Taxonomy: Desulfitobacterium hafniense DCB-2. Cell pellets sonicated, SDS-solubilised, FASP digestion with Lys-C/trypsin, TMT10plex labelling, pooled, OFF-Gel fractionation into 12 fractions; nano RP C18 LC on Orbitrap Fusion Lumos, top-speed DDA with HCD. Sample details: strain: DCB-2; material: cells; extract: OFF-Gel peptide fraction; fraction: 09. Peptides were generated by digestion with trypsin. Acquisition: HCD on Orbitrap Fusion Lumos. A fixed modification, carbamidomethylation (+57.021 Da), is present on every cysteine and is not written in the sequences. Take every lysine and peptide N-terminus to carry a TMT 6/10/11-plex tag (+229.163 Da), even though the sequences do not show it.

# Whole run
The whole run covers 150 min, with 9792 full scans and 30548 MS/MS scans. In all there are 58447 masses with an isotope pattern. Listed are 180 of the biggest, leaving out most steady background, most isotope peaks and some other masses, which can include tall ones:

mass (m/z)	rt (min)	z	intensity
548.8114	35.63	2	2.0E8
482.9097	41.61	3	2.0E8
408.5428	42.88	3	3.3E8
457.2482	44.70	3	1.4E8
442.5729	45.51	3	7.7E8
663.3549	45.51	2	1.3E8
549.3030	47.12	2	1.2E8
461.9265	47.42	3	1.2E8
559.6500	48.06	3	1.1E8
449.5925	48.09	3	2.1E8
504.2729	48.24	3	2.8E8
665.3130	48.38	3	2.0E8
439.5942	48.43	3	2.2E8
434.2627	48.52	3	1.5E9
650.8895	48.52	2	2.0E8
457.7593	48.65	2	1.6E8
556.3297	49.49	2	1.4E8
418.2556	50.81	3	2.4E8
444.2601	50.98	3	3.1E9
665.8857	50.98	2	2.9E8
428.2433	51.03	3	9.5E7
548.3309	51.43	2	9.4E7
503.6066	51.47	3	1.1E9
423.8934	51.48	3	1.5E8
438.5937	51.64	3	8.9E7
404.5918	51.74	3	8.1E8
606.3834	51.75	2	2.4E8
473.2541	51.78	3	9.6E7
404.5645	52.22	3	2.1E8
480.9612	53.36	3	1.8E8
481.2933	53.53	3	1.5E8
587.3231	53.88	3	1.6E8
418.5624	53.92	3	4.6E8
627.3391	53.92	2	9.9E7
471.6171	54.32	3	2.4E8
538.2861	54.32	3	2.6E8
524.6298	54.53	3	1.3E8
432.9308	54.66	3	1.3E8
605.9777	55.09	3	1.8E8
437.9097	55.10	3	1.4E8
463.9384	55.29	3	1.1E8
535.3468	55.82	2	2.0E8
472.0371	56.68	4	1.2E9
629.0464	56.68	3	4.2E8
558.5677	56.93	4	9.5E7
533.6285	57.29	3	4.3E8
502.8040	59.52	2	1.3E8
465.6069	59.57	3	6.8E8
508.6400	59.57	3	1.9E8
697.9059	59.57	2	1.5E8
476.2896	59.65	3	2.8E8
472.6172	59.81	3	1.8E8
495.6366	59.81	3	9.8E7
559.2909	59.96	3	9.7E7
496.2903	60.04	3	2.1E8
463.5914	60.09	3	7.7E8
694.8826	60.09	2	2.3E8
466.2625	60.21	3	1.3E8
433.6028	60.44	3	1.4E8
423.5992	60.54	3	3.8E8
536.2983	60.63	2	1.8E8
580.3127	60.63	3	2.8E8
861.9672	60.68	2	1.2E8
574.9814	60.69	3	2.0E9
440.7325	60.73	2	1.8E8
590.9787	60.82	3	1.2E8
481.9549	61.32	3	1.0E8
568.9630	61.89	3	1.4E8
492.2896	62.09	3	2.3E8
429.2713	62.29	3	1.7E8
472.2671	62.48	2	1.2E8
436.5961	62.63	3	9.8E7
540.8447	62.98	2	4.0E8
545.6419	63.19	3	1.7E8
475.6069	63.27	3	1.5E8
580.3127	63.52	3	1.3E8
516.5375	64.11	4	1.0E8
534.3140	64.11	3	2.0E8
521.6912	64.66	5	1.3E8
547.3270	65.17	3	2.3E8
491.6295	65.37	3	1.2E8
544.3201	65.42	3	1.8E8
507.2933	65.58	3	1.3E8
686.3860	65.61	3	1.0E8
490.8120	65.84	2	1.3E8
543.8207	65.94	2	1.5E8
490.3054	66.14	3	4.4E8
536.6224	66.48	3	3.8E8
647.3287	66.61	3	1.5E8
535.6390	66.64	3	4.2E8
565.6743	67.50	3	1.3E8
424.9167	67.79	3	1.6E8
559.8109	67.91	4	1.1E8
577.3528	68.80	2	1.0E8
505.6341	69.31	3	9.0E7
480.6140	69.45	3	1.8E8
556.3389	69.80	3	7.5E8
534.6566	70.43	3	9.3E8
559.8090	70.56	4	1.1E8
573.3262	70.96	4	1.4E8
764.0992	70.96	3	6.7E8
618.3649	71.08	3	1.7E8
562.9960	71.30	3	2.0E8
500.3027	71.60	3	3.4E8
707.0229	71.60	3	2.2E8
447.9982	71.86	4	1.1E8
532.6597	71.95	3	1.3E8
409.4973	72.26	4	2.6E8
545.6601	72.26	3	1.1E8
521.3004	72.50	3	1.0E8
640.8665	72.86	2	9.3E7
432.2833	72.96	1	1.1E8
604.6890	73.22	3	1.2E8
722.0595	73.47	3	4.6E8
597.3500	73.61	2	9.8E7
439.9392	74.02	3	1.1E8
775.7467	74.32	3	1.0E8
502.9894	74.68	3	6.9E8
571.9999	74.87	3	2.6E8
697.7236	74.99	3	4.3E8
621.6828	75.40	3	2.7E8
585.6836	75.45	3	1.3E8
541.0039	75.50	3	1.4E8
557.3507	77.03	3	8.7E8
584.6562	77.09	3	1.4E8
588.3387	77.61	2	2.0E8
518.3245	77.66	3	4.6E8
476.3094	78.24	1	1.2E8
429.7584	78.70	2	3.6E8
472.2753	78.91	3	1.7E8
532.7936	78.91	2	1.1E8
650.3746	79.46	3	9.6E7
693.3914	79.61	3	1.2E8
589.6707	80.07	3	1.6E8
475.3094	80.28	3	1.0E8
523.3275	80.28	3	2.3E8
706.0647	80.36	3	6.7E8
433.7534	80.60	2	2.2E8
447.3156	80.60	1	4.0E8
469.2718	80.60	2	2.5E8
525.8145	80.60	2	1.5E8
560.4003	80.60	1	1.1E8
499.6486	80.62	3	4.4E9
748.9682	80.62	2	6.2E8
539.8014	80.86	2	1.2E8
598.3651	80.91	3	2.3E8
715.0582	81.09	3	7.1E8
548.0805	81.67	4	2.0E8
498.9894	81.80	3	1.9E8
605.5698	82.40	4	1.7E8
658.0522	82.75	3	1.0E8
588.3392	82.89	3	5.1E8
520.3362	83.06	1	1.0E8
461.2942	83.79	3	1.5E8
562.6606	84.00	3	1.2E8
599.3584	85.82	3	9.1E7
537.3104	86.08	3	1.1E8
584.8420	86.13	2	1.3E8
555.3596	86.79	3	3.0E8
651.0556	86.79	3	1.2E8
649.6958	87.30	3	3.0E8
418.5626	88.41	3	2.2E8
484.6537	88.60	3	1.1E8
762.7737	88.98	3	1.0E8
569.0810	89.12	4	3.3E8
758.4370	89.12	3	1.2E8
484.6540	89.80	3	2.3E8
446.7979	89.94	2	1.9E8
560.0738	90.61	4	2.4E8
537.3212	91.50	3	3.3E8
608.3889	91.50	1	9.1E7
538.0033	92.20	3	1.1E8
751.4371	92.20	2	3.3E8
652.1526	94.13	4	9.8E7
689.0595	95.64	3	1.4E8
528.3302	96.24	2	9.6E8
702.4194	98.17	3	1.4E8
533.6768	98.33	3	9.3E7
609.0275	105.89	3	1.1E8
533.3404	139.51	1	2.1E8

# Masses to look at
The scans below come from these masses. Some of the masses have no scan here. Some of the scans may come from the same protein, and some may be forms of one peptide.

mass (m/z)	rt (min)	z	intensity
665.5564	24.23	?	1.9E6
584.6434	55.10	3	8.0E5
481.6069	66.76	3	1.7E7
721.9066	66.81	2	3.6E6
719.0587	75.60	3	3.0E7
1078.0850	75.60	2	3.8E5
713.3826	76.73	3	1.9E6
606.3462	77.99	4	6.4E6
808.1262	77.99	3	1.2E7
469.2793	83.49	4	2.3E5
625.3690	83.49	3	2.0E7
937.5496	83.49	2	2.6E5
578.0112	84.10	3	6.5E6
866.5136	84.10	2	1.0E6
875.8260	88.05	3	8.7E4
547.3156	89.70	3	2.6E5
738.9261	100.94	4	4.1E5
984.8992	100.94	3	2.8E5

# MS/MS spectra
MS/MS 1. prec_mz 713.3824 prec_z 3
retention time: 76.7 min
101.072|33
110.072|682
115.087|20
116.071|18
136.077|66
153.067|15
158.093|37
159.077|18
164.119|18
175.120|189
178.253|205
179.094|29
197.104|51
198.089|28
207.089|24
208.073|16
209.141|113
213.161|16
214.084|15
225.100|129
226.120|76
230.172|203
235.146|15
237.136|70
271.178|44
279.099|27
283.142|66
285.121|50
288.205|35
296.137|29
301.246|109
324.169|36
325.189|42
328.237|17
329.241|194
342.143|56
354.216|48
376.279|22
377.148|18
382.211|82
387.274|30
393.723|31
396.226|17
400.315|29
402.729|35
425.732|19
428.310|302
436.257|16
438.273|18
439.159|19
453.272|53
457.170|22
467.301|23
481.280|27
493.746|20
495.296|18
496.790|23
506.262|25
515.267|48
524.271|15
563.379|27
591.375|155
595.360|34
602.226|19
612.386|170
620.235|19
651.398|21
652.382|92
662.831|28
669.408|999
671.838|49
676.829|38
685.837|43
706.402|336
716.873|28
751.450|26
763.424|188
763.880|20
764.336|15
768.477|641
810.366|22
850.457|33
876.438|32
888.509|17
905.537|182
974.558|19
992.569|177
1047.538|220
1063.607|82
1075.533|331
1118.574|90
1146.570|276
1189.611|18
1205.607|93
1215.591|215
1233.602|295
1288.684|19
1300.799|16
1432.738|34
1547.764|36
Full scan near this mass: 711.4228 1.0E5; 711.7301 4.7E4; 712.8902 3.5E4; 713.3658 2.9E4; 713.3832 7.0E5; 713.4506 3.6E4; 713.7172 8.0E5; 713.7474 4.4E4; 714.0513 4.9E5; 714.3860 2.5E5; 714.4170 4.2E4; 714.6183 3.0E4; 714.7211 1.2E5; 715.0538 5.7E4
Matched peaks: 175.120 = y1 | 288.205 = y2 | 387.274 = y3 | 612.386 = y5 | 669.408 = y6 | 768.477 = y7 | 905.537 = y8 | 453.272 = y8^2 | 992.569 = y9 | 496.790 = y9^2 | 1063.607 = y10 | 1288.684 = y13 | 1432.738 = y15 | 716.873 = y15^2 | 1547.764 = y16 | 329.241 = b1 | 428.310 = b2 | 591.375 = b3 | 706.402 = b4 | 763.424 = b5 | 850.457 = b6 | 1075.533 = b9 | 1146.570 = b10 | 1233.602 = b11 | 685.837 = b12^2 | 763.880 = b14^2 | 876.438 = b16^2 | 158.093 = y1-NH3 | 271.178 = y2-NH3 | 595.360 = y5-NH3 | 652.382 = y6-NH3 | 751.450 = y7-NH3 | 888.509 = y8-NH3 | 974.558 = y9-H2O | 1215.591 = b11-H2O | 676.829 = b12-H2O^2 | 301.246 = a1 | 400.315 = a2 | 563.379 = a3 | 1047.538 = a9 | 1118.574 = a10 | 1205.607 = a11 | 159.077 = int(AS) | 197.104 = int(SH-CO) | 207.089 = int(SH-H2O) | 209.141 = int(HV-CO) | 213.161 = int(VL) | 225.100 = int(SH) | 226.120 = int(PQ) | 237.136 = int(HV) | 279.099 = int(YD) | 283.142 = int(GPQ) | 296.137 = int(ASH) | 324.169 = int(SHV) | 325.189 = int(PQV) | 382.211 = int(VGPQ) | 438.273 = int(PQVL) | 101.072 = imm. Q | 110.072 = imm. H | 136.077 = imm. Y | 230.172 = tag ion
Best match: VVYDGSN(-17.03)GAASHVGPQVLR
Probability: 0.70
Other candidates: another sequence or form (confidence 0.30)
Source protein: Phosphoglucosamine mutase (glmM, Q24NW7), if the peptide is right

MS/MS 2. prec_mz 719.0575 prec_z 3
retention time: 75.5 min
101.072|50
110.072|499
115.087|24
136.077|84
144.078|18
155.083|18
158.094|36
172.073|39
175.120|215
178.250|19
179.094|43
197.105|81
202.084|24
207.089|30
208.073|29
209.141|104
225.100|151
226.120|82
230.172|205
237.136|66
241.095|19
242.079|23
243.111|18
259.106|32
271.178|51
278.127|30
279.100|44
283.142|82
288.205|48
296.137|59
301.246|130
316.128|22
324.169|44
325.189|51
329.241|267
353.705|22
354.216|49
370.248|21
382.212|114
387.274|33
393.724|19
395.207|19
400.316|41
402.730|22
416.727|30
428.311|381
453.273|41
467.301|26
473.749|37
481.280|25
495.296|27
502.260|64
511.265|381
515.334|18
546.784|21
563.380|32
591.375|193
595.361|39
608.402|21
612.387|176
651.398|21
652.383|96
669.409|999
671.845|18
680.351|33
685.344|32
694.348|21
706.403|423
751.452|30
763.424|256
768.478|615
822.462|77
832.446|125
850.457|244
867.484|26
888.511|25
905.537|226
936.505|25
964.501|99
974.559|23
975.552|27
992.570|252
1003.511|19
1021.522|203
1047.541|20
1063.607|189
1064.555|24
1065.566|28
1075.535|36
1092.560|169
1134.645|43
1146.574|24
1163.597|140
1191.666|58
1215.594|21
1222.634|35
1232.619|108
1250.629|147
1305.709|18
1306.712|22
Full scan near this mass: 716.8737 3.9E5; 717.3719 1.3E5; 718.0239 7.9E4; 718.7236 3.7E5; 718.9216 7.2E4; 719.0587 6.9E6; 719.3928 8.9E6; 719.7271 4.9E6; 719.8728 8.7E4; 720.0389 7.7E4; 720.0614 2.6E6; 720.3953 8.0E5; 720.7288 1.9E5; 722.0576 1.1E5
Matched peaks: 175.120 = y1 | 288.205 = y2 | 387.274 = y3 | 515.334 = y4 | 612.387 = y5 | 669.409 = y6 | 768.478 = y7 | 905.537 = y8 | 453.273 = y8^2 | 992.570 = y9 | 1063.607 = y10 | 1134.645 = y11 | 1191.666 = y12 | 1305.709 = y13 | 329.241 = b1 | 428.311 = b2 | 591.375 = b3 | 706.403 = b4 | 763.424 = b5 | 850.457 = b6 | 964.501 = b7 | 1021.522 = b8 | 1092.560 = b9 | 1163.597 = b10 | 1250.629 = b11 | 694.348 = b12^2 | 158.094 = y1-NH3 | 271.178 = y2-NH3 | 370.248 = y3-NH3 | 595.361 = y5-NH3 | 652.383 = y6-NH3 | 751.452 = y7-NH3 | 888.511 = y8-NH3 | 974.559 = y9-H2O | 975.552 = y9-NH3 | 832.446 = b6-H2O | 1003.511 = b8-H2O | 1075.535 = b9-NH3 | 1146.574 = b10-NH3 | 1232.619 = b11-H2O | 685.344 = b12-H2O^2 | 301.246 = a1 | 400.316 = a2 | 563.380 = a3 | 822.462 = a6 | 936.505 = a7 | 1222.634 = a11 | 144.078 = int(NG-CO) | 155.083 = int(GP) | 172.073 = int(NG) | 197.105 = int(SH-CO) | 202.084 = int(SN) | 207.089 = int(SH-H2O) | 209.141 = int(HV-CO) | 225.100 = int(SH) | 226.120 = int(PQ) | 237.136 = int(HV) | 241.095 = int(GSN-H2O) | 243.111 = int(NGA) | 259.106 = int(GSN) | 278.127 = int(ASH-H2O) | 279.100 = int(YD) | 283.142 = int(GPQ) | 296.137 = int(ASH) | 316.128 = int(GSNG) | 324.169 = int(SHV) | 325.189 = int(PQV) | 382.212 = int(VGPQ) | 395.207 = int(ASHV) | 101.072 = imm. Q | 110.072 = imm. H | 136.077 = imm. Y | 230.172 = tag ion | 1306.712 = y13 M+1
Best match: VVYDGSNGAASHVGPQVLR
Probability: 0.99
Other candidates: nothing close
Source protein: Phosphoglucosamine mutase (glmM, Q24NW7)

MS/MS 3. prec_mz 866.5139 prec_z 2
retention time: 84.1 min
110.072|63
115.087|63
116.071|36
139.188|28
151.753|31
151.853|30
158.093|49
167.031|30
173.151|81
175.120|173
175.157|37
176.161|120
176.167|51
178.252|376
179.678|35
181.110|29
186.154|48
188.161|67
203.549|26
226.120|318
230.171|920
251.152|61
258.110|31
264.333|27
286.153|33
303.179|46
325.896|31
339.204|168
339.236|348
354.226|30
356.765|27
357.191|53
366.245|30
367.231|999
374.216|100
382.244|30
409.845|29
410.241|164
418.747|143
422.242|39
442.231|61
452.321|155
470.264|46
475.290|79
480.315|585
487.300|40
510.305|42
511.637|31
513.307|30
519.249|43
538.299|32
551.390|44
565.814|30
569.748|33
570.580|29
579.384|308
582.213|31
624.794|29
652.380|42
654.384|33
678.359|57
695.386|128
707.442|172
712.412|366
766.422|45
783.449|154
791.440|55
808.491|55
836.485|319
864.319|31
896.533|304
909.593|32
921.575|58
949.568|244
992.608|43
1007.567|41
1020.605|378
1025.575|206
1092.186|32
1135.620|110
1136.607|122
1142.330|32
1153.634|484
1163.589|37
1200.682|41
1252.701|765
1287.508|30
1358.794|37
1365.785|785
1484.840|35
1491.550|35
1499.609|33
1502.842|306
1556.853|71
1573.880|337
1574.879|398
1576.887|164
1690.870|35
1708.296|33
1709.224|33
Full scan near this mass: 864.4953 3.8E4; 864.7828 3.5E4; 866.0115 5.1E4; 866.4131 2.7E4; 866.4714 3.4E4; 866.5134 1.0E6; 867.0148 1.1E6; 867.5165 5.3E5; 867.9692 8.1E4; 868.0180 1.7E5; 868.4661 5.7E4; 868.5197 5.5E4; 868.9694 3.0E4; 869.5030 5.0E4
Matched peaks: 175.120 = y1 | 303.179 = y3 | 374.216 = y4 | 487.300 = y5 | 712.412 = y7 | 783.449 = y8 | 896.533 = y9 | 1025.575 = y10 | 1153.634 = y11 | 1252.701 = y12 | 1365.785 = y13 | 367.231 = b1 | 480.315 = b2 | 579.384 = b3 | 707.442 = b4 | 836.485 = b5 | 949.568 = b6 | 1020.605 = b7 | 1358.794 = b10 | 158.093 = y1-NH3 | 286.153 = y3-NH3 | 357.191 = y4-NH3 | 695.386 = y7-NH3 | 766.422 = y8-NH3 | 1007.567 = y10-H2O | 1135.620 = y11-H2O | 1136.607 = y11-NH3 | 339.236 = a1 | 452.321 = a2 | 551.390 = a3 | 808.491 = a5 | 921.575 = a6 | 992.608 = a7 | 226.120 = int(PQ) | 258.110 = int(QE) | 339.204 = int(PQL) | 410.241 = int(LAPQ) | 442.231 = int(QELA) | 470.264 = int(LVQE) | 538.299 = int(PQLAGA) | 110.072 = imm. H | 230.171 = tag ion
Best match: HLVQELAPQLAGAR
Probability: 0.99
Other candidates: nothing close
Source protein: Rqc2 homolog RqcH (rqcH, B8FSE3)

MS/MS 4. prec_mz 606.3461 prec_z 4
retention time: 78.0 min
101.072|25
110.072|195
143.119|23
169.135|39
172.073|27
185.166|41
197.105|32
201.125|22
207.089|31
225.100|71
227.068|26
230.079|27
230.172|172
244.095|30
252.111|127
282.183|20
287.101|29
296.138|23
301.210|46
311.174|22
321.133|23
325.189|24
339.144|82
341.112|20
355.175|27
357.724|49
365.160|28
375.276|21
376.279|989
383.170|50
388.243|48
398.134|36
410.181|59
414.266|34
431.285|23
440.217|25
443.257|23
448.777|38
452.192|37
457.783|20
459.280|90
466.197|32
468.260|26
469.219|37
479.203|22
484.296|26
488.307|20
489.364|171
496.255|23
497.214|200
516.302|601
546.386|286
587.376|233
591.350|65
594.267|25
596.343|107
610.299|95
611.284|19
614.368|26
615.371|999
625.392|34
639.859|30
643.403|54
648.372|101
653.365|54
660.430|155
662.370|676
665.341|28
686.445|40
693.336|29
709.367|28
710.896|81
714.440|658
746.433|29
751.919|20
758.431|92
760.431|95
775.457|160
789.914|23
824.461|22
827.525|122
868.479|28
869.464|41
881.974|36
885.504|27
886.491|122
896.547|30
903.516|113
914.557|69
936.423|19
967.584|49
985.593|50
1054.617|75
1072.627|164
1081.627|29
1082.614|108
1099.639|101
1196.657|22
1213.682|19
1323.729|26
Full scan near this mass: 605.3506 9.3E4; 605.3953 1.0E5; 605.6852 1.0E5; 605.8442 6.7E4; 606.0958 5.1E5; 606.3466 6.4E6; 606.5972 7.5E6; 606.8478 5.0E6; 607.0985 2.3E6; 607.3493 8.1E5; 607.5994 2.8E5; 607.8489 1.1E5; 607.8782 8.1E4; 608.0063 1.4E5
Matched peaks: 376.279 = y1 | 489.364 = y2 | 546.386 = y3 | 660.430 = y4 | 775.457 = y5 | 903.516 = y6 | 1099.639 = y8 | 1213.682 = y9 | 301.210 = b1 | 388.243 = b2 | 459.280 = b3 | 516.302 = b4 | 615.371 = b5 | 714.440 = b6 | 827.525 = b7 | 914.557 = b8 | 985.593 = b9 | 1072.627 = b10 | 1323.729 = b12 | 662.370 = b12^2 | 710.896 = b13^2 | 760.431 = b14^2 | 824.461 = b15^2 | 881.974 = b16^2 | 643.403 = y4-NH3 | 758.431 = y5-NH3 | 885.504 = y6-H2O | 886.491 = y6-NH3 | 443.257 = y6-H2O^2 | 1081.627 = y8-H2O | 1082.614 = y8-NH3 | 1196.657 = y9-NH3 | 789.914 = y13-NH3^2 | 896.547 = b8-H2O | 967.584 = b9-H2O | 1054.617 = b10-H2O | 596.343 = b11-H2O^2 | 653.365 = b12-H2O^2 | 751.919 = b14-NH3^2 | 431.285 = a3 | 488.307 = a4 | 587.376 = a5 | 686.445 = a6 | 172.073 = int(NG) | 197.105 = int(SH-CO) | 201.125 = int(IS) | 207.089 = int(SH-H2O) | 225.100 = int(SH) | 230.079 = int(DN) | 244.095 = int(QD) | 252.111 = int(HN) | 287.101 = int(DNG) | 296.138 = int(ASH) | 311.174 = int(NPV) | 321.133 = int(SHN-H2O) | 325.189 = int(PVQ) | 339.144 = int(SHN) | 383.170 = int(SASH) | 410.181 = int(ASHN) | 440.217 = int(PVQD) | 611.284 = int(PVQDNG) | 101.072 = imm. Q | 110.072 = imm. H | 230.172 = tag ion
Best match: ASAGVVISASHNPVQDNGIK
Probability: 0.99
Other candidates: nothing close
Source protein: Phosphoglucosamine mutase (glmM, Q24NW7)

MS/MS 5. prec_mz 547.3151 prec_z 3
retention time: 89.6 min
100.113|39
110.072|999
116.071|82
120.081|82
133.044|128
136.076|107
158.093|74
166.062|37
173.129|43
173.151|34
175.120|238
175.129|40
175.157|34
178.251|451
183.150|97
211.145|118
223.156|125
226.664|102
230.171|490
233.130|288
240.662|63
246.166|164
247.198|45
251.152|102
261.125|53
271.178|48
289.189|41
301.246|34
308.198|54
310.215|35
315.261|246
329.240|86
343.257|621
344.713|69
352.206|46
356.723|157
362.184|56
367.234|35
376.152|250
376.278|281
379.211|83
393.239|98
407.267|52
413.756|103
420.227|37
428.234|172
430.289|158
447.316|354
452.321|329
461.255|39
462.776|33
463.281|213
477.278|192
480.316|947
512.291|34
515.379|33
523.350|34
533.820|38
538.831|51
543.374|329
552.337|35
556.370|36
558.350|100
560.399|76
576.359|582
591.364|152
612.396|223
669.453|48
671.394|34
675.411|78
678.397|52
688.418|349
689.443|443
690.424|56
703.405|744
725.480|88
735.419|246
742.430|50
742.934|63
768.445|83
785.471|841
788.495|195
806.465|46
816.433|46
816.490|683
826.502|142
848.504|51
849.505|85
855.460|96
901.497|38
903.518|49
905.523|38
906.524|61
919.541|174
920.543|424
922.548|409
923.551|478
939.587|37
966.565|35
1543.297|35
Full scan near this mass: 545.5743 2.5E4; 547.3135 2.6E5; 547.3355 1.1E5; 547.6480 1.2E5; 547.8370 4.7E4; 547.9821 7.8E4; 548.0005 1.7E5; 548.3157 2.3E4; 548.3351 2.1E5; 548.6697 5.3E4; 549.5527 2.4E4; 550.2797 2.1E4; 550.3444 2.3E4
Matched peaks: 175.120 = y1 | 379.211 = y3 | 591.364 = y5 | 688.418 = y6 | 344.713 = y6^2 | 785.471 = y7 | 393.239 = y7^2 | 343.257 = b1 | 480.316 = b2 | 240.662 = b2^2 | 289.189 = b3^2 | 855.460 = b5 | 428.234 = b5^2 | 158.093 = y1-NH3 | 362.184 = y3-NH3 | 461.255 = y4-NH3 | 671.394 = y6-NH3 | 768.445 = y7-NH3 | 315.261 = a1 | 452.321 = a2 | 308.198 = int(PPL) | 310.215 = int(PLV) | 367.234 = int(PLVG) | 376.152 = int(PYD) | 407.267 = int(PPLV) | 110.072 = imm. H | 120.081 = imm. F | 136.076 = imm. Y | 230.171 = tag ion
Best match: LHPYDPPLVGFR
Probability: 0.99
Other candidates: nothing close
Source protein: Oxidoreductase/nitrogenase component 1 (Dhaf_1817, B8FQH1)

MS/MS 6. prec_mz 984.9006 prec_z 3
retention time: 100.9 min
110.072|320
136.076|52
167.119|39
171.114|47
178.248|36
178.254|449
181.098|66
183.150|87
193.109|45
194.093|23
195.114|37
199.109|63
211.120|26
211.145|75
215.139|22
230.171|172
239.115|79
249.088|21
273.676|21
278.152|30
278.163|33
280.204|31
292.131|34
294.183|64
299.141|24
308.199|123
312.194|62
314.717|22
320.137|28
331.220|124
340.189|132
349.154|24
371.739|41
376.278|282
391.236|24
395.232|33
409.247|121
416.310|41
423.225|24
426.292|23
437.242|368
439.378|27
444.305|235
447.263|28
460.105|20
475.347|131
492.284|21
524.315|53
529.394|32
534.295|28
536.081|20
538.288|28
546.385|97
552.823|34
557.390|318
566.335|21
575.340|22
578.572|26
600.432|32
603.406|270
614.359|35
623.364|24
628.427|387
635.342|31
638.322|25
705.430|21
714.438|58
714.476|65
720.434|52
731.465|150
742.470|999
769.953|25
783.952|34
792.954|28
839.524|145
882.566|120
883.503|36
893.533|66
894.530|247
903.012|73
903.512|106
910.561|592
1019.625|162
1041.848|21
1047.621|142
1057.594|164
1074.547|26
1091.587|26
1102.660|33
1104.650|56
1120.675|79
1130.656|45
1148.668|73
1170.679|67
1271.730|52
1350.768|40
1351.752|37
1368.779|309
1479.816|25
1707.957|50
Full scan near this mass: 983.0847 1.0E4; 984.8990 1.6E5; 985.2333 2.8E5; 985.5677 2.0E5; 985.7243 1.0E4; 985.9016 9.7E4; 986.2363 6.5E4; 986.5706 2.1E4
Matched peaks: 376.278 = y1 | 475.347 = y2 | 546.385 = y3 | 603.406 = y4 | 731.465 = y5 | 894.530 = y6 | 1057.594 = y7 | 1170.679 = y8 | 1271.730 = y9 | 1368.779 = y10 | 1707.957 = y13 | 903.012 = y14^2 | 331.220 = b1 | 444.305 = b2 | 557.390 = b3 | 628.427 = b4 | 742.470 = b5 | 839.524 = b6 | 910.561 = b7 | 1047.621 = b8 | 524.315 = b8^2 | 1148.668 = b9 | 623.364 = b10^2 | 792.954 = b13^2 | 714.438 = y5-NH3 | 1350.768 = y10-H2O | 1351.752 = y10-NH3 | 1479.816 = y11-H2O | 426.292 = b2-H2O | 893.533 = b7-NH3 | 1130.656 = b9-H2O | 614.359 = b10-H2O^2 | 783.952 = b13-H2O^2 | 416.310 = a2 | 529.394 = a3 | 600.432 = a4 | 714.476 = a5 | 882.566 = a7 | 1019.625 = a8 | 1120.675 = a9 | 167.119 = int(PP-CO) | 171.114 = int(AV) | 181.098 = int(TP-H2O) | 183.150 = int(PL-CO) | 195.114 = int(PP) | 199.109 = int(TP) | 211.120 = int(HT-CO) | 211.145 = int(PL) | 215.139 = int(TL) | 239.115 = int(HT) | 292.131 = int(YQ) | 294.183 = int(PTL-H2O) | 308.199 = int(PPL) | 312.194 = int(PTL) | 340.189 = int(PLE) | 349.154 = int(YQG) | 409.247 = int(TPPL) | 437.242 = int(PPLE) | 534.295 = int(PPLEP) | 538.288 = int(PLEPT) | 635.342 = int(PPLEPT) | 638.322 = int(PTLYY) | 110.072 = imm. H | 136.076 = imm. Y | 230.171 = tag ion | 903.512 = y14^2 M+1
Best match: TLLANPAHTPPLEPTLYYQGAVK
Probability: 0.99
Other candidates: nothing close
Source protein: Rqc2 homolog RqcH (rqcH, B8FSE3)

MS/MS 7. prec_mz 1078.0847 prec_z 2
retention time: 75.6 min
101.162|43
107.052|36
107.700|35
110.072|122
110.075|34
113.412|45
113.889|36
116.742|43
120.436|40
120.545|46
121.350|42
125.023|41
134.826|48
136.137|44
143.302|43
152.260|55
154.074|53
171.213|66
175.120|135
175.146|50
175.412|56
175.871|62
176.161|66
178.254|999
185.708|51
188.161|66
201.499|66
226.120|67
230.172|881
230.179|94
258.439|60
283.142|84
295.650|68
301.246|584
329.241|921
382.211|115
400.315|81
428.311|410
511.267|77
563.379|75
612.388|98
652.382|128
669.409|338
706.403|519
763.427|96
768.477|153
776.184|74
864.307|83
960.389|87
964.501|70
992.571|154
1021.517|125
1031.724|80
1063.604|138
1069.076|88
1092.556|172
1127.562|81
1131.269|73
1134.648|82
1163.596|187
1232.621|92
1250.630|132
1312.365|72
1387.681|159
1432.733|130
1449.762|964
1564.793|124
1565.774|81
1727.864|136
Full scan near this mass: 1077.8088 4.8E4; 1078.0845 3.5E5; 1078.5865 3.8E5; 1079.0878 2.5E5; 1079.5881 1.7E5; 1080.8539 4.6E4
The same neutral mass as scan 2, at another charge and at about the same time. The peaks in common include scan 2's b11, y1, y5, y6, y7, y9, y10 and y11.
Matched peaks: 175.120 = y1 | 612.388 = y5 | 669.409 = y6 | 768.477 = y7 | 992.571 = y9 | 1063.604 = y10 | 1134.648 = y11 | 1449.762 = y15 | 1564.793 = y16 | 1727.864 = y17 | 329.241 = b1 | 428.311 = b2 | 706.403 = b4 | 763.427 = b5 | 964.501 = b7 | 1021.517 = b8 | 1092.556 = b9 | 1163.596 = b10 | 1250.630 = b11 | 1387.681 = b12 | 652.382 = y6-NH3 | 1432.733 = y15-NH3 | 1232.621 = b11-H2O | 301.246 = a1 | 400.315 = a2 | 563.379 = a3 | 1069.076 = p-H2O^2 | 226.120 = int(PQ) | 283.142 = int(GPQ) | 382.211 = int(VGPQ) | 110.072 = imm. H | 230.172 = tag ion
Best match: VVYDGSNGAASHVGPQVLR
Probability: 0.99
Other candidates: nothing close
Source protein: Phosphoglucosamine mutase (glmM, Q24NW7)

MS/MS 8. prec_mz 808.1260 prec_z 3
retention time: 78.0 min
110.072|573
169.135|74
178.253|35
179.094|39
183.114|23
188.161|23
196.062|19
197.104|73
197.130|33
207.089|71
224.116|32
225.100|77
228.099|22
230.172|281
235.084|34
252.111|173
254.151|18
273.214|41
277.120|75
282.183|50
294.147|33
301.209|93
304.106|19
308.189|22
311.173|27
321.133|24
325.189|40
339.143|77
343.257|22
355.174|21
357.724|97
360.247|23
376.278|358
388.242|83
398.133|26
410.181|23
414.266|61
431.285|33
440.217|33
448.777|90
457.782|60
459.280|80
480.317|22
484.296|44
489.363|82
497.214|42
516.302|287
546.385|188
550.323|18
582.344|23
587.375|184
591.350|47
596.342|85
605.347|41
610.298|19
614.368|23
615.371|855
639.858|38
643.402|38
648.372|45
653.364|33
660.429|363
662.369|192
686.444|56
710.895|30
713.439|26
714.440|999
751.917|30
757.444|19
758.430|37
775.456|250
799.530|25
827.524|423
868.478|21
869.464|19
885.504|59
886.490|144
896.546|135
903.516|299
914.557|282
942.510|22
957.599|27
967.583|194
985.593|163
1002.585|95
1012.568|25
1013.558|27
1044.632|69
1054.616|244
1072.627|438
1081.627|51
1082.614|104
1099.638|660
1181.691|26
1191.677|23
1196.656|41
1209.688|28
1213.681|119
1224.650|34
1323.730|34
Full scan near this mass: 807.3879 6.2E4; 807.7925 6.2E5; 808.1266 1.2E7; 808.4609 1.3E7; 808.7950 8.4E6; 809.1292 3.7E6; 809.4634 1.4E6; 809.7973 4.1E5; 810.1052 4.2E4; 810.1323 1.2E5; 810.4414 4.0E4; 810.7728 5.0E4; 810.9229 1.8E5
Same neutral mass as scan 4, at another charge and at about the same time. Shared peaks include that scan's y1, y2, y3, y4, y5, y6, y8 and y9.
Matched peaks: 376.278 = y1 | 489.363 = y2 | 546.385 = y3 | 660.429 = y4 | 775.456 = y5 | 903.516 = y6 | 1002.585 = y7 | 1099.638 = y8 | 550.323 = y8^2 | 1213.681 = y9 | 301.209 = b1 | 388.242 = b2 | 459.280 = b3 | 516.302 = b4 | 615.371 = b5 | 714.440 = b6 | 827.524 = b7 | 914.557 = b8 | 985.593 = b9 | 1072.627 = b10 | 1209.688 = b11 | 605.347 = b11^2 | 1323.730 = b12 | 662.369 = b12^2 | 710.895 = b13^2 | 643.402 = y4-NH3 | 757.444 = y5-H2O | 758.430 = y5-NH3 | 885.504 = y6-H2O | 886.490 = y6-NH3 | 1081.627 = y8-H2O | 1082.614 = y8-NH3 | 1196.656 = y9-NH3 | 896.546 = b8-H2O | 967.583 = b9-H2O | 1054.616 = b10-H2O | 1191.677 = b11-H2O | 596.342 = b11-H2O^2 | 653.364 = b12-H2O^2 | 751.917 = b14-NH3^2 | 273.214 = a1 | 360.247 = a2 | 431.285 = a3 | 587.375 = a5 | 686.444 = a6 | 799.530 = a7 | 957.599 = a9 | 1044.632 = a10 | 1181.691 = a11 | 169.135 = int(PV-CO) | 197.104 = int(SH-CO) | 197.130 = int(PV) | 207.089 = int(SH-H2O) | 224.116 = int(HN-CO) | 225.100 = int(SH) | 252.111 = int(HN) | 311.173 = int(NPV) | 321.133 = int(SHN-H2O) | 325.189 = int(PVQ) | 339.143 = int(SHN) | 410.181 = int(ASHN) | 440.217 = int(PVQD) | 110.072 = imm. H | 230.172 = tag ion
Best match: ASAGVVISASHNPVQDNGIK
Probability: 0.99
Other candidates: nothing close
Source protein: Phosphoglucosamine mutase (glmM, Q24NW7)

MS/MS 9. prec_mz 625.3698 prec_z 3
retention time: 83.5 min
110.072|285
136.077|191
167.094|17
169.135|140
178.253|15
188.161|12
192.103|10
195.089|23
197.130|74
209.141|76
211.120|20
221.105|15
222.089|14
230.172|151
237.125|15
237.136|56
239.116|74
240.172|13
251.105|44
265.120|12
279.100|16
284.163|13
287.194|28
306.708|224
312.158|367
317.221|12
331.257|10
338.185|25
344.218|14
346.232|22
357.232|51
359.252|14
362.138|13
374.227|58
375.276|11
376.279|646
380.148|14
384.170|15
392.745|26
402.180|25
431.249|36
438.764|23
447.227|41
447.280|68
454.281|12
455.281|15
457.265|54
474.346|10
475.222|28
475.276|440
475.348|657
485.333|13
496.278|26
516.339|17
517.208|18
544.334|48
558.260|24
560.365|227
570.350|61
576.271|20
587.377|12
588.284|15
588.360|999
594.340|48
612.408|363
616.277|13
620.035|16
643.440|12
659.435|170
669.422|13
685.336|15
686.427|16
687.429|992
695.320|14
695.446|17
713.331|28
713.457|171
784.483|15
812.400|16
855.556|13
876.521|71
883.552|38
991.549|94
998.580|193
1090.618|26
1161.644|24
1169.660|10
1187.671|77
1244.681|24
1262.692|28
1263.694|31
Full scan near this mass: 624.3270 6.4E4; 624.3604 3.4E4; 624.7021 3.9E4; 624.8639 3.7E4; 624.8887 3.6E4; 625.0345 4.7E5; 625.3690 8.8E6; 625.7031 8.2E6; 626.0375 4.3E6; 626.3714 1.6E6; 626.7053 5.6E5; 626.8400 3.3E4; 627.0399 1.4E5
Matched peaks: 376.279 = y1 | 475.348 = y2 | 612.408 = y3 | 306.708 = y3^2 | 713.457 = y4 | 357.232 = y4^2 | 876.521 = y5 | 438.764 = y5^2 | 991.549 = y6 | 496.278 = y6^2 | 1090.618 = y7 | 1187.671 = y8 | 594.340 = y8^2 | 287.194 = b1 | 374.227 = b2 | 475.276 = b3 | 588.360 = b4 | 687.429 = b5 | 784.483 = b6 | 883.552 = b7 | 998.580 = b8 | 1161.644 = b9 | 1262.692 = b10 | 359.252 = y1-NH3 | 695.446 = y4-H2O | 1169.660 = y8-H2O | 457.265 = b3-H2O | 570.350 = b4-H2O | 669.422 = b5-H2O | 1244.681 = b10-H2O | 346.232 = a2 | 447.280 = a3 | 560.365 = a4 | 659.435 = a5 | 855.556 = a7 | 169.135 = int(VP-CO) | 197.130 = int(VP) | 209.141 = int(HV-CO) | 211.120 = int(TH-CO) | 221.105 = int(TH-H2O) | 237.125 = int(YT-CO) | 237.136 = int(HV) | 239.116 = int(TH) | 251.105 = int(DY-CO) | 265.120 = int(YT) | 279.100 = int(DY) | 312.158 = int(PVD) | 338.185 = int(THV) | 362.138 = int(DYT-H2O) | 380.148 = int(DYT) | 384.170 = int(YTH-H2O) | 402.180 = int(YTH) | 475.222 = int(PVDY) | 517.208 = int(DYTH) | 576.271 = int(PVDYT) | 713.331 = int(PVDYTH) | 110.072 = imm. H | 136.077 = imm. Y | 230.172 = tag ion | 1263.694 = b10 M+1
Best match: GSTLVPVDYTHVK
Probability: 0.99
Other candidates: nothing close
Source protein: Rqc2 homolog RqcH (rqcH, B8FSE3)

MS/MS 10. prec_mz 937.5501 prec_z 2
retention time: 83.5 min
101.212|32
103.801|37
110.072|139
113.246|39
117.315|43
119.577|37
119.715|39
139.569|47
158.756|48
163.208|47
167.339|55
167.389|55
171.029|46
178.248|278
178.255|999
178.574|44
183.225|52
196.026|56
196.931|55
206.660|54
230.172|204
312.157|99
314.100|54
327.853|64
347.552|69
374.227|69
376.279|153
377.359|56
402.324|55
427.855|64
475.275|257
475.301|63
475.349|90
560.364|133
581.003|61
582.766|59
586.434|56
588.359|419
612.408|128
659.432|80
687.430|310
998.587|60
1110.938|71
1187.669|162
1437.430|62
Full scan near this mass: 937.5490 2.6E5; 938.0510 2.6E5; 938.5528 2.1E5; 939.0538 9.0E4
The same neutral mass as scan 9, in a different charge state and at about the same time. The peaks in common include that scan's b3, b4, b5, b8, y1, y2, y3 and y8.
Matched peaks: 376.279 = y1 | 475.349 = y2 | 612.408 = y3 | 1187.669 = y8 | 374.227 = b2 | 475.275 = b3 | 588.359 = b4 | 687.430 = b5 | 998.587 = b8 | 560.364 = a4 | 659.432 = a5 | 312.157 = int(PVD) | 110.072 = imm. H | 230.172 = tag ion
Best match: GSTLVPVDYTHVK
Probability: 0.99
Other candidates: nothing close
Source protein: Rqc2 homolog RqcH (rqcH, B8FSE3)

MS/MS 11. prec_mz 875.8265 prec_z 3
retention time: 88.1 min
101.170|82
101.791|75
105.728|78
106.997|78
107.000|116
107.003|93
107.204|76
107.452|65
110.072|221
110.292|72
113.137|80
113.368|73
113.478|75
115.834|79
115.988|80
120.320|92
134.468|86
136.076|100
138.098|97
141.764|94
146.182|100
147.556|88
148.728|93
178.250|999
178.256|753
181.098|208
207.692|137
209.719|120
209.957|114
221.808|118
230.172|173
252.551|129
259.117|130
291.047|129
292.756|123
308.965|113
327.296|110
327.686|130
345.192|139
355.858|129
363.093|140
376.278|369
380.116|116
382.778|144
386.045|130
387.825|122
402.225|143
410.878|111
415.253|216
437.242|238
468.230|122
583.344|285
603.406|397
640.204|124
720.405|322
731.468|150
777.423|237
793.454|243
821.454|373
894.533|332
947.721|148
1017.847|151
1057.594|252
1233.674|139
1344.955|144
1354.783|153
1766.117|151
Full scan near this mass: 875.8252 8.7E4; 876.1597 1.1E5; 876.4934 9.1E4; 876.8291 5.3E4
Against scan 6, this peptide measures about 327.22 Da lighter. The peaks in common include that scan's y1, y4, y5, y6 and y7. Shifted by that mass: scan 6's b5 to 415.253 (b2 here), b7 to 583.344 (b4 here), b8 to 720.405 (b5 here), b9 to 821.454 (b6 here).
Matched peaks: 376.278 = y1 | 603.406 = y4 | 731.468 = y5 | 894.533 = y6 | 1057.594 = y7 | 415.253 = b2 | 583.344 = b4 | 720.405 = b5 | 821.454 = b6 | 402.225 = b6-H2O^2 | 793.454 = a6 | 437.242 = int(PPLE) | 110.072 = imm. H | 136.076 = imm. Y | 230.172 = tag ion
Best match: ANPAHTPPLEPTLYYQGAVK
Probability: 0.90
Other candidates: nothing close
Source protein: Rqc2 homolog RqcH (rqcH, B8FSE3)

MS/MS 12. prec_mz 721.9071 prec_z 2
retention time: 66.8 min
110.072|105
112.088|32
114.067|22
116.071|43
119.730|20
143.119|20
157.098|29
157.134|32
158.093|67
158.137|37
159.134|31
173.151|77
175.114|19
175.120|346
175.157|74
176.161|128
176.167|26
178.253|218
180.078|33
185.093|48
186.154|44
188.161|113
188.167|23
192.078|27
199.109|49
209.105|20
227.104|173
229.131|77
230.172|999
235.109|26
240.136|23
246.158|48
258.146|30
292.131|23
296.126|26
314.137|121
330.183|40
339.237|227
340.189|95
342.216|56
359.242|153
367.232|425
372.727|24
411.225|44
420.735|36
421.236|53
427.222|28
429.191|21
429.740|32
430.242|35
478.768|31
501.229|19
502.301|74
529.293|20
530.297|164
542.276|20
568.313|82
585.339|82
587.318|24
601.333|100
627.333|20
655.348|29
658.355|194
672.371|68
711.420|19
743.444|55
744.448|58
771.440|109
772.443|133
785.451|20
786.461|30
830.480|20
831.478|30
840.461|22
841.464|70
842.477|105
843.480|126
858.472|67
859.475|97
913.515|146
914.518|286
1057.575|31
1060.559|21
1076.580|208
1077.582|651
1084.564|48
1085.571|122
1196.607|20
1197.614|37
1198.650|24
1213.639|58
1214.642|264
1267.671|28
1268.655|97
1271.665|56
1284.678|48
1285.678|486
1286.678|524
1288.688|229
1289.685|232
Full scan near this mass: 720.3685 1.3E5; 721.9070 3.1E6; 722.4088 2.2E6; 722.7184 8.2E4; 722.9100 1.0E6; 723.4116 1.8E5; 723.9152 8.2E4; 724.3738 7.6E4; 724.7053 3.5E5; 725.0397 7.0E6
Matched peaks: 175.120 = y1 | 246.158 = y2 | 359.242 = y3 | 585.339 = y5 | 672.371 = y6 | 785.451 = y7 | 842.477 = y8 | 913.515 = y9 | 1076.580 = y10 | 367.232 = b1 | 530.297 = b2 | 601.333 = b3 | 658.355 = b4 | 771.440 = b5 | 858.472 = b6 | 429.740 = b6^2 | 1084.564 = b8 | 158.093 = y1-NH3 | 229.131 = y2-NH3 | 342.216 = y3-NH3 | 568.313 = y5-NH3 | 655.348 = y6-NH3 | 840.461 = b6-H2O | 420.735 = b6-H2O^2 | 339.237 = a1 | 502.301 = a2 | 743.444 = a5 | 830.480 = a6 | 240.136 = int(GIS-H2O) | 258.146 = int(GIS) | 292.131 = int(YAG) | 296.126 = int(SPE-H2O) | 314.137 = int(SPE) | 340.189 = int(PEL) | 411.225 = int(PELA) | 427.222 = int(ISPE) | 110.072 = imm. H | 112.088 = imm. R-NH3 | 230.172 = tag ion | 430.242 = b6^2 M+1
Best match: HYAGISPELAR
Probability: 0.99
Other candidates: nothing close
Source protein: Rqc2 homolog RqcH (rqcH, B8FSE3)

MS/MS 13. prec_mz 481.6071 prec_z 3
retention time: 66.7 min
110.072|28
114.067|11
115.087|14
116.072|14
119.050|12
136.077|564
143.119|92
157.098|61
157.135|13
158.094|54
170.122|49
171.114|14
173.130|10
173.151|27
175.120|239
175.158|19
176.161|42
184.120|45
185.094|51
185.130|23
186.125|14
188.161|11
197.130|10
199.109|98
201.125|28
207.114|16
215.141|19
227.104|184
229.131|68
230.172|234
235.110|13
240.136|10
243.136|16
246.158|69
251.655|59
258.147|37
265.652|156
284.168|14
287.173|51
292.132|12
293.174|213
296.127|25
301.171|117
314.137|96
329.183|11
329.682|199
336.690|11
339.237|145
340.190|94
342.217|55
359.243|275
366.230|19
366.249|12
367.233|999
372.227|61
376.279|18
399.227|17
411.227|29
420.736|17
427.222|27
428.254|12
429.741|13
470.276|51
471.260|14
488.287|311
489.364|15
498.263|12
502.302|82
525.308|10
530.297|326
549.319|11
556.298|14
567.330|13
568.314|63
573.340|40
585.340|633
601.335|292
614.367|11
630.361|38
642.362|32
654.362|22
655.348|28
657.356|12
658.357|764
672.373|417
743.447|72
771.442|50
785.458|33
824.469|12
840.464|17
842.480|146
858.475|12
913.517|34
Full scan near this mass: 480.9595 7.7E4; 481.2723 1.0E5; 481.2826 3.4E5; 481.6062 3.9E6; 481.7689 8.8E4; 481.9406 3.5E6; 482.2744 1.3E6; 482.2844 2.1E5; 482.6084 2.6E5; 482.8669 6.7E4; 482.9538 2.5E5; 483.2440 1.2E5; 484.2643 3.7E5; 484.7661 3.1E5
Same neutral mass as scan 12, in a different charge state and at about the same time. Recurring here: that scan's y1, y2, y3, y5, y6, y7, y8 and y9.
Matched peaks: 175.120 = y1 | 246.158 = y2 | 359.243 = y3 | 488.287 = y4 | 585.340 = y5 | 293.174 = y5^2 | 672.373 = y6 | 336.690 = y6^2 | 785.458 = y7 | 842.480 = y8 | 913.517 = y9 | 367.233 = b1 | 184.120 = b1^2 | 530.297 = b2 | 265.652 = b2^2 | 601.335 = b3 | 301.171 = b3^2 | 658.357 = b4 | 329.682 = b4^2 | 771.442 = b5 | 858.475 = b6 | 429.741 = b6^2 | 158.094 = y1-NH3 | 229.131 = y2-NH3 | 342.217 = y3-NH3 | 470.276 = y4-H2O | 471.260 = y4-NH3 | 567.330 = y5-H2O | 568.314 = y5-NH3 | 284.168 = y5-H2O^2 | 654.362 = y6-H2O | 655.348 = y6-NH3 | 824.469 = y8-H2O | 840.464 = b6-H2O | 420.736 = b6-H2O^2 | 339.237 = a1 | 502.302 = a2 | 573.340 = a3 | 630.361 = a4 | 743.447 = a5 | 143.119 = int(GI-CO) | 157.098 = int(SP-CO) | 157.135 = int(LA-CO) | 171.114 = int(GI) | 173.130 = int(IS-CO) | 185.094 = int(SP) | 185.130 = int(LA) | 199.109 = int(PE-CO) | 201.125 = int(IS) | 207.114 = int(YA-CO) | 215.141 = int(EL-CO) | 227.104 = int(PE) | 235.110 = int(YA) | 240.136 = int(GIS-H2O) | 243.136 = int(EL) | 258.147 = int(GIS) | 292.132 = int(YAG) | 296.127 = int(SPE-H2O) | 314.137 = int(SPE) | 329.183 = int(AGIS) | 340.190 = int(PEL) | 411.227 = int(PELA) | 427.222 = int(ISPE) | 110.072 = imm. H | 136.077 = imm. Y | 230.172 = tag ion
Best match: HYAGISPELAR
Probability: 0.99
Other candidates: nothing close
Source protein: Rqc2 homolog RqcH (rqcH, B8FSE3)

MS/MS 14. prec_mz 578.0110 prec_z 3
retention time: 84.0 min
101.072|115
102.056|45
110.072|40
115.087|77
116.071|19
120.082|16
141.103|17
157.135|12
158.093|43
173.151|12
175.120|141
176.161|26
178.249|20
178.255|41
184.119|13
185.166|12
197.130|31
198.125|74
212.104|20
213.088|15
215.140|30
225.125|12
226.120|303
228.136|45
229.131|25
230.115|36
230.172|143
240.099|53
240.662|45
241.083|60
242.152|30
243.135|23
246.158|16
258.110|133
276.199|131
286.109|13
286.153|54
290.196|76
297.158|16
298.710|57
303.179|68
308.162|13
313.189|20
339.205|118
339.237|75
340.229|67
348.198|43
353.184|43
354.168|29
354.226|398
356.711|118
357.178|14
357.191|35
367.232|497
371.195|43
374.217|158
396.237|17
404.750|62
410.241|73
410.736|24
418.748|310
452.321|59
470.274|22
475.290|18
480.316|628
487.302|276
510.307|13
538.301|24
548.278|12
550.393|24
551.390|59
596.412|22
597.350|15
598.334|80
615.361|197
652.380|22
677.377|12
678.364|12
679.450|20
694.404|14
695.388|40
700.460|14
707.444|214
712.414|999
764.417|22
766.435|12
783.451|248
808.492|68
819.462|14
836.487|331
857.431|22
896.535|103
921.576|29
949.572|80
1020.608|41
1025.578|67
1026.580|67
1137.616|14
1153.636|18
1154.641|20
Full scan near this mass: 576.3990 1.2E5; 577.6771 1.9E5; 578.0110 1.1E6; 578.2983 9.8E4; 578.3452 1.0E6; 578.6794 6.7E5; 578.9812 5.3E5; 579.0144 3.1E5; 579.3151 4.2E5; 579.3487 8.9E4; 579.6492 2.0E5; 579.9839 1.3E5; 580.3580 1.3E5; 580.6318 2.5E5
Same neutral mass as scan 3, in a different charge state and at about the same time. Shared peaks include that scan's y3, y4, y5, y7, y8, y9, y10 and y11.
Matched peaks: 175.120 = y1 | 246.158 = y2 | 303.179 = y3 | 374.217 = y4 | 487.302 = y5 | 615.361 = y6 | 712.414 = y7 | 356.711 = y7^2 | 783.451 = y8 | 896.535 = y9 | 1025.578 = y10 | 1153.636 = y11 | 367.232 = b1 | 184.119 = b1^2 | 480.316 = b2 | 240.662 = b2^2 | 290.196 = b3^2 | 707.444 = b4 | 354.226 = b4^2 | 836.487 = b5 | 418.748 = b5^2 | 949.572 = b6 | 475.290 = b6^2 | 1020.608 = b7 | 158.093 = y1-NH3 | 229.131 = y2-NH3 | 286.153 = y3-NH3 | 357.191 = y4-NH3 | 470.274 = y5-NH3 | 598.334 = y6-NH3 | 695.388 = y7-NH3 | 348.198 = y7-NH3^2 | 819.462 = b5-NH3 | 339.237 = a1 | 452.321 = a2 | 551.390 = a3 | 679.450 = a4 | 808.492 = a5 | 921.576 = a6 | 198.125 = int(PQ-CO) | 215.140 = int(EL-CO) | 225.125 = int(EL-H2O) | 226.120 = int(PQ) | 228.136 = int(VQ) | 230.115 = int(QE-CO) | 240.099 = int(QE-H2O) | 242.152 = int(QL) | 243.135 = int(EL) | 258.110 = int(QE) | 297.158 = int(APQ) | 313.189 = int(QLA) | 339.205 = int(PQL) | 353.184 = int(QEL-H2O) | 357.178 = int(VQE) | 371.195 = int(QEL) | 410.241 = int(LAPQ) | 538.301 = int(PQLAGA) | 101.072 = imm. Q | 102.056 = imm. E | 110.072 = imm. H | 230.172 = tag ion | 1026.580 = y10 M+1 | 1154.641 = y11 M+1
Best match: HLVQELAPQLAGAR
Probability: 0.99
Other candidates: nothing close
Source protein: Rqc2 homolog RqcH (rqcH, B8FSE3)

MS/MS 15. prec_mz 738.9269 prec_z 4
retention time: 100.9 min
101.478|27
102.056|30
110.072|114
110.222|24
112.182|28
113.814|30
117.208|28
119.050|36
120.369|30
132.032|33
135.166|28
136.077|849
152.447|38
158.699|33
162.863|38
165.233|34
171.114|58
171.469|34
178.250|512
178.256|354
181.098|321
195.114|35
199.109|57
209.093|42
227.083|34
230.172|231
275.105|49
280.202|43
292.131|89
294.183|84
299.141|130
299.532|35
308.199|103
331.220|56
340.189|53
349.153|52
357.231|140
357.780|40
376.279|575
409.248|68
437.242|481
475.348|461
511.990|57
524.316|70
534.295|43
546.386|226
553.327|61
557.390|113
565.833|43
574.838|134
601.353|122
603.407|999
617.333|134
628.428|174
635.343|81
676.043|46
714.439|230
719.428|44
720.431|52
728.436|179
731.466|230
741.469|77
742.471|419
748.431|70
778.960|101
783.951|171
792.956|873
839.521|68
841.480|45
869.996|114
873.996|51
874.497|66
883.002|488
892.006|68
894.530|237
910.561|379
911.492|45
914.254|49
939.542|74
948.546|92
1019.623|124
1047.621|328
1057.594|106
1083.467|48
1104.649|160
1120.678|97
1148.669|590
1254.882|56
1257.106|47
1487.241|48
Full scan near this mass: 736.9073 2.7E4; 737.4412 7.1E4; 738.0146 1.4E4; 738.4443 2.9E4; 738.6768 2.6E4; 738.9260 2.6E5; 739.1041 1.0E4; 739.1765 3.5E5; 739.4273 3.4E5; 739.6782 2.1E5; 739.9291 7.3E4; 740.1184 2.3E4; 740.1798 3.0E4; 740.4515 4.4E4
Same neutral mass as scan 6, at another charge and at about the same time. The peaks in common include that scan's b13^2, y1, y2, y3, y4, y5, y6 and y7.
Matched peaks: 376.279 = y1 | 475.348 = y2 | 546.386 = y3 | 603.407 = y4 | 731.466 = y5 | 894.530 = y6 | 1057.594 = y7 | 331.220 = b1 | 557.390 = b3 | 628.428 = b4 | 742.471 = b5 | 839.521 = b6 | 910.561 = b7 | 1047.621 = b8 | 524.316 = b8^2 | 1148.669 = b9 | 574.838 = b9^2 | 728.436 = b12^2 | 792.956 = b13^2 | 841.480 = b14^2 | 892.006 = b15^2 | 948.546 = b16^2 | 714.439 = y5-NH3 | 565.833 = b9-H2O^2 | 719.428 = b12-H2O^2 | 783.951 = b13-H2O^2 | 883.002 = b15-H2O^2 | 939.542 = b16-H2O^2 | 1019.623 = a8 | 1120.678 = a9 | 171.114 = int(AV) | 181.098 = int(TP-H2O) | 195.114 = int(PP) | 199.109 = int(TP) | 292.131 = int(YQ) | 308.199 = int(PPL) | 340.189 = int(PLE) | 349.153 = int(YQG) | 409.248 = int(TPPL) | 437.242 = int(PPLE) | 534.295 = int(PPLEP) | 635.343 = int(PPLEPT) | 102.056 = imm. E | 110.072 = imm. H | 136.077 = imm. Y | 230.172 = tag ion
Best match: TLLANPAHTPPLEPTLYYQGAVK
Probability: 0.99
Other candidates: nothing close
Source protein: Rqc2 homolog RqcH (rqcH, B8FSE3)

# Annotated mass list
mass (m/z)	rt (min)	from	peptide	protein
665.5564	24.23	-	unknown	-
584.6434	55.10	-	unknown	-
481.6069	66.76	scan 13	HYAGISPELAR	rqcH
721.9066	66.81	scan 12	HYAGISPELAR	rqcH
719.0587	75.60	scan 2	VVYDGSNGAASHVGPQVLR	glmM
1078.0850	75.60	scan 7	VVYDGSNGAASHVGPQVLR	glmM
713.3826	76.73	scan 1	VVYDGSN(-17.03)GAASHVGPQVLR (uncertain)	glmM, if the peptide is right
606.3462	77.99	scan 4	ASAGVVISASHNPVQDNGIK	glmM
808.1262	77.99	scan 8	ASAGVVISASHNPVQDNGIK	glmM
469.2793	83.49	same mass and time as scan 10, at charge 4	GSTLVPVDYTHVK	rqcH
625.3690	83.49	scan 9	GSTLVPVDYTHVK	rqcH
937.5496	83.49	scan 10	GSTLVPVDYTHVK	rqcH
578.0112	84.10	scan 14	HLVQELAPQLAGAR	rqcH
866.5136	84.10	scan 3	HLVQELAPQLAGAR	rqcH
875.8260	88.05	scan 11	ANPAHTPPLEPTLYYQGAVK	rqcH
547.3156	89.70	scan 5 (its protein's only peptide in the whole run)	LHPYDPPLVGFR	Oxidoreductase/nitrogenase component 1 (B8FQH1) (rests on one peptide)
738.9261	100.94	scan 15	TLLANPAHTPPLEPTLYYQGAVK	rqcH
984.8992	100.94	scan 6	TLLANPAHTPPLEPTLYYQGAVK	rqcH

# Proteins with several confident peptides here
- Scans 2, 4, 7 and 8: 2 peptides of Phosphoglucosamine mutase (glmM, Q24NW7). These scans cover residues 91-110 and 175-193 of its 445 residues. Scan 1 may belong here too.
- Scans 3, 6, 9, 10, 11, 12, 13, 14 and 15: 5 peptides of Rqc2 homolog RqcH (rqcH, B8FSE3). These scans cover residues 10-23, 200-210, 240-262 and 598-610 of its 652 residues.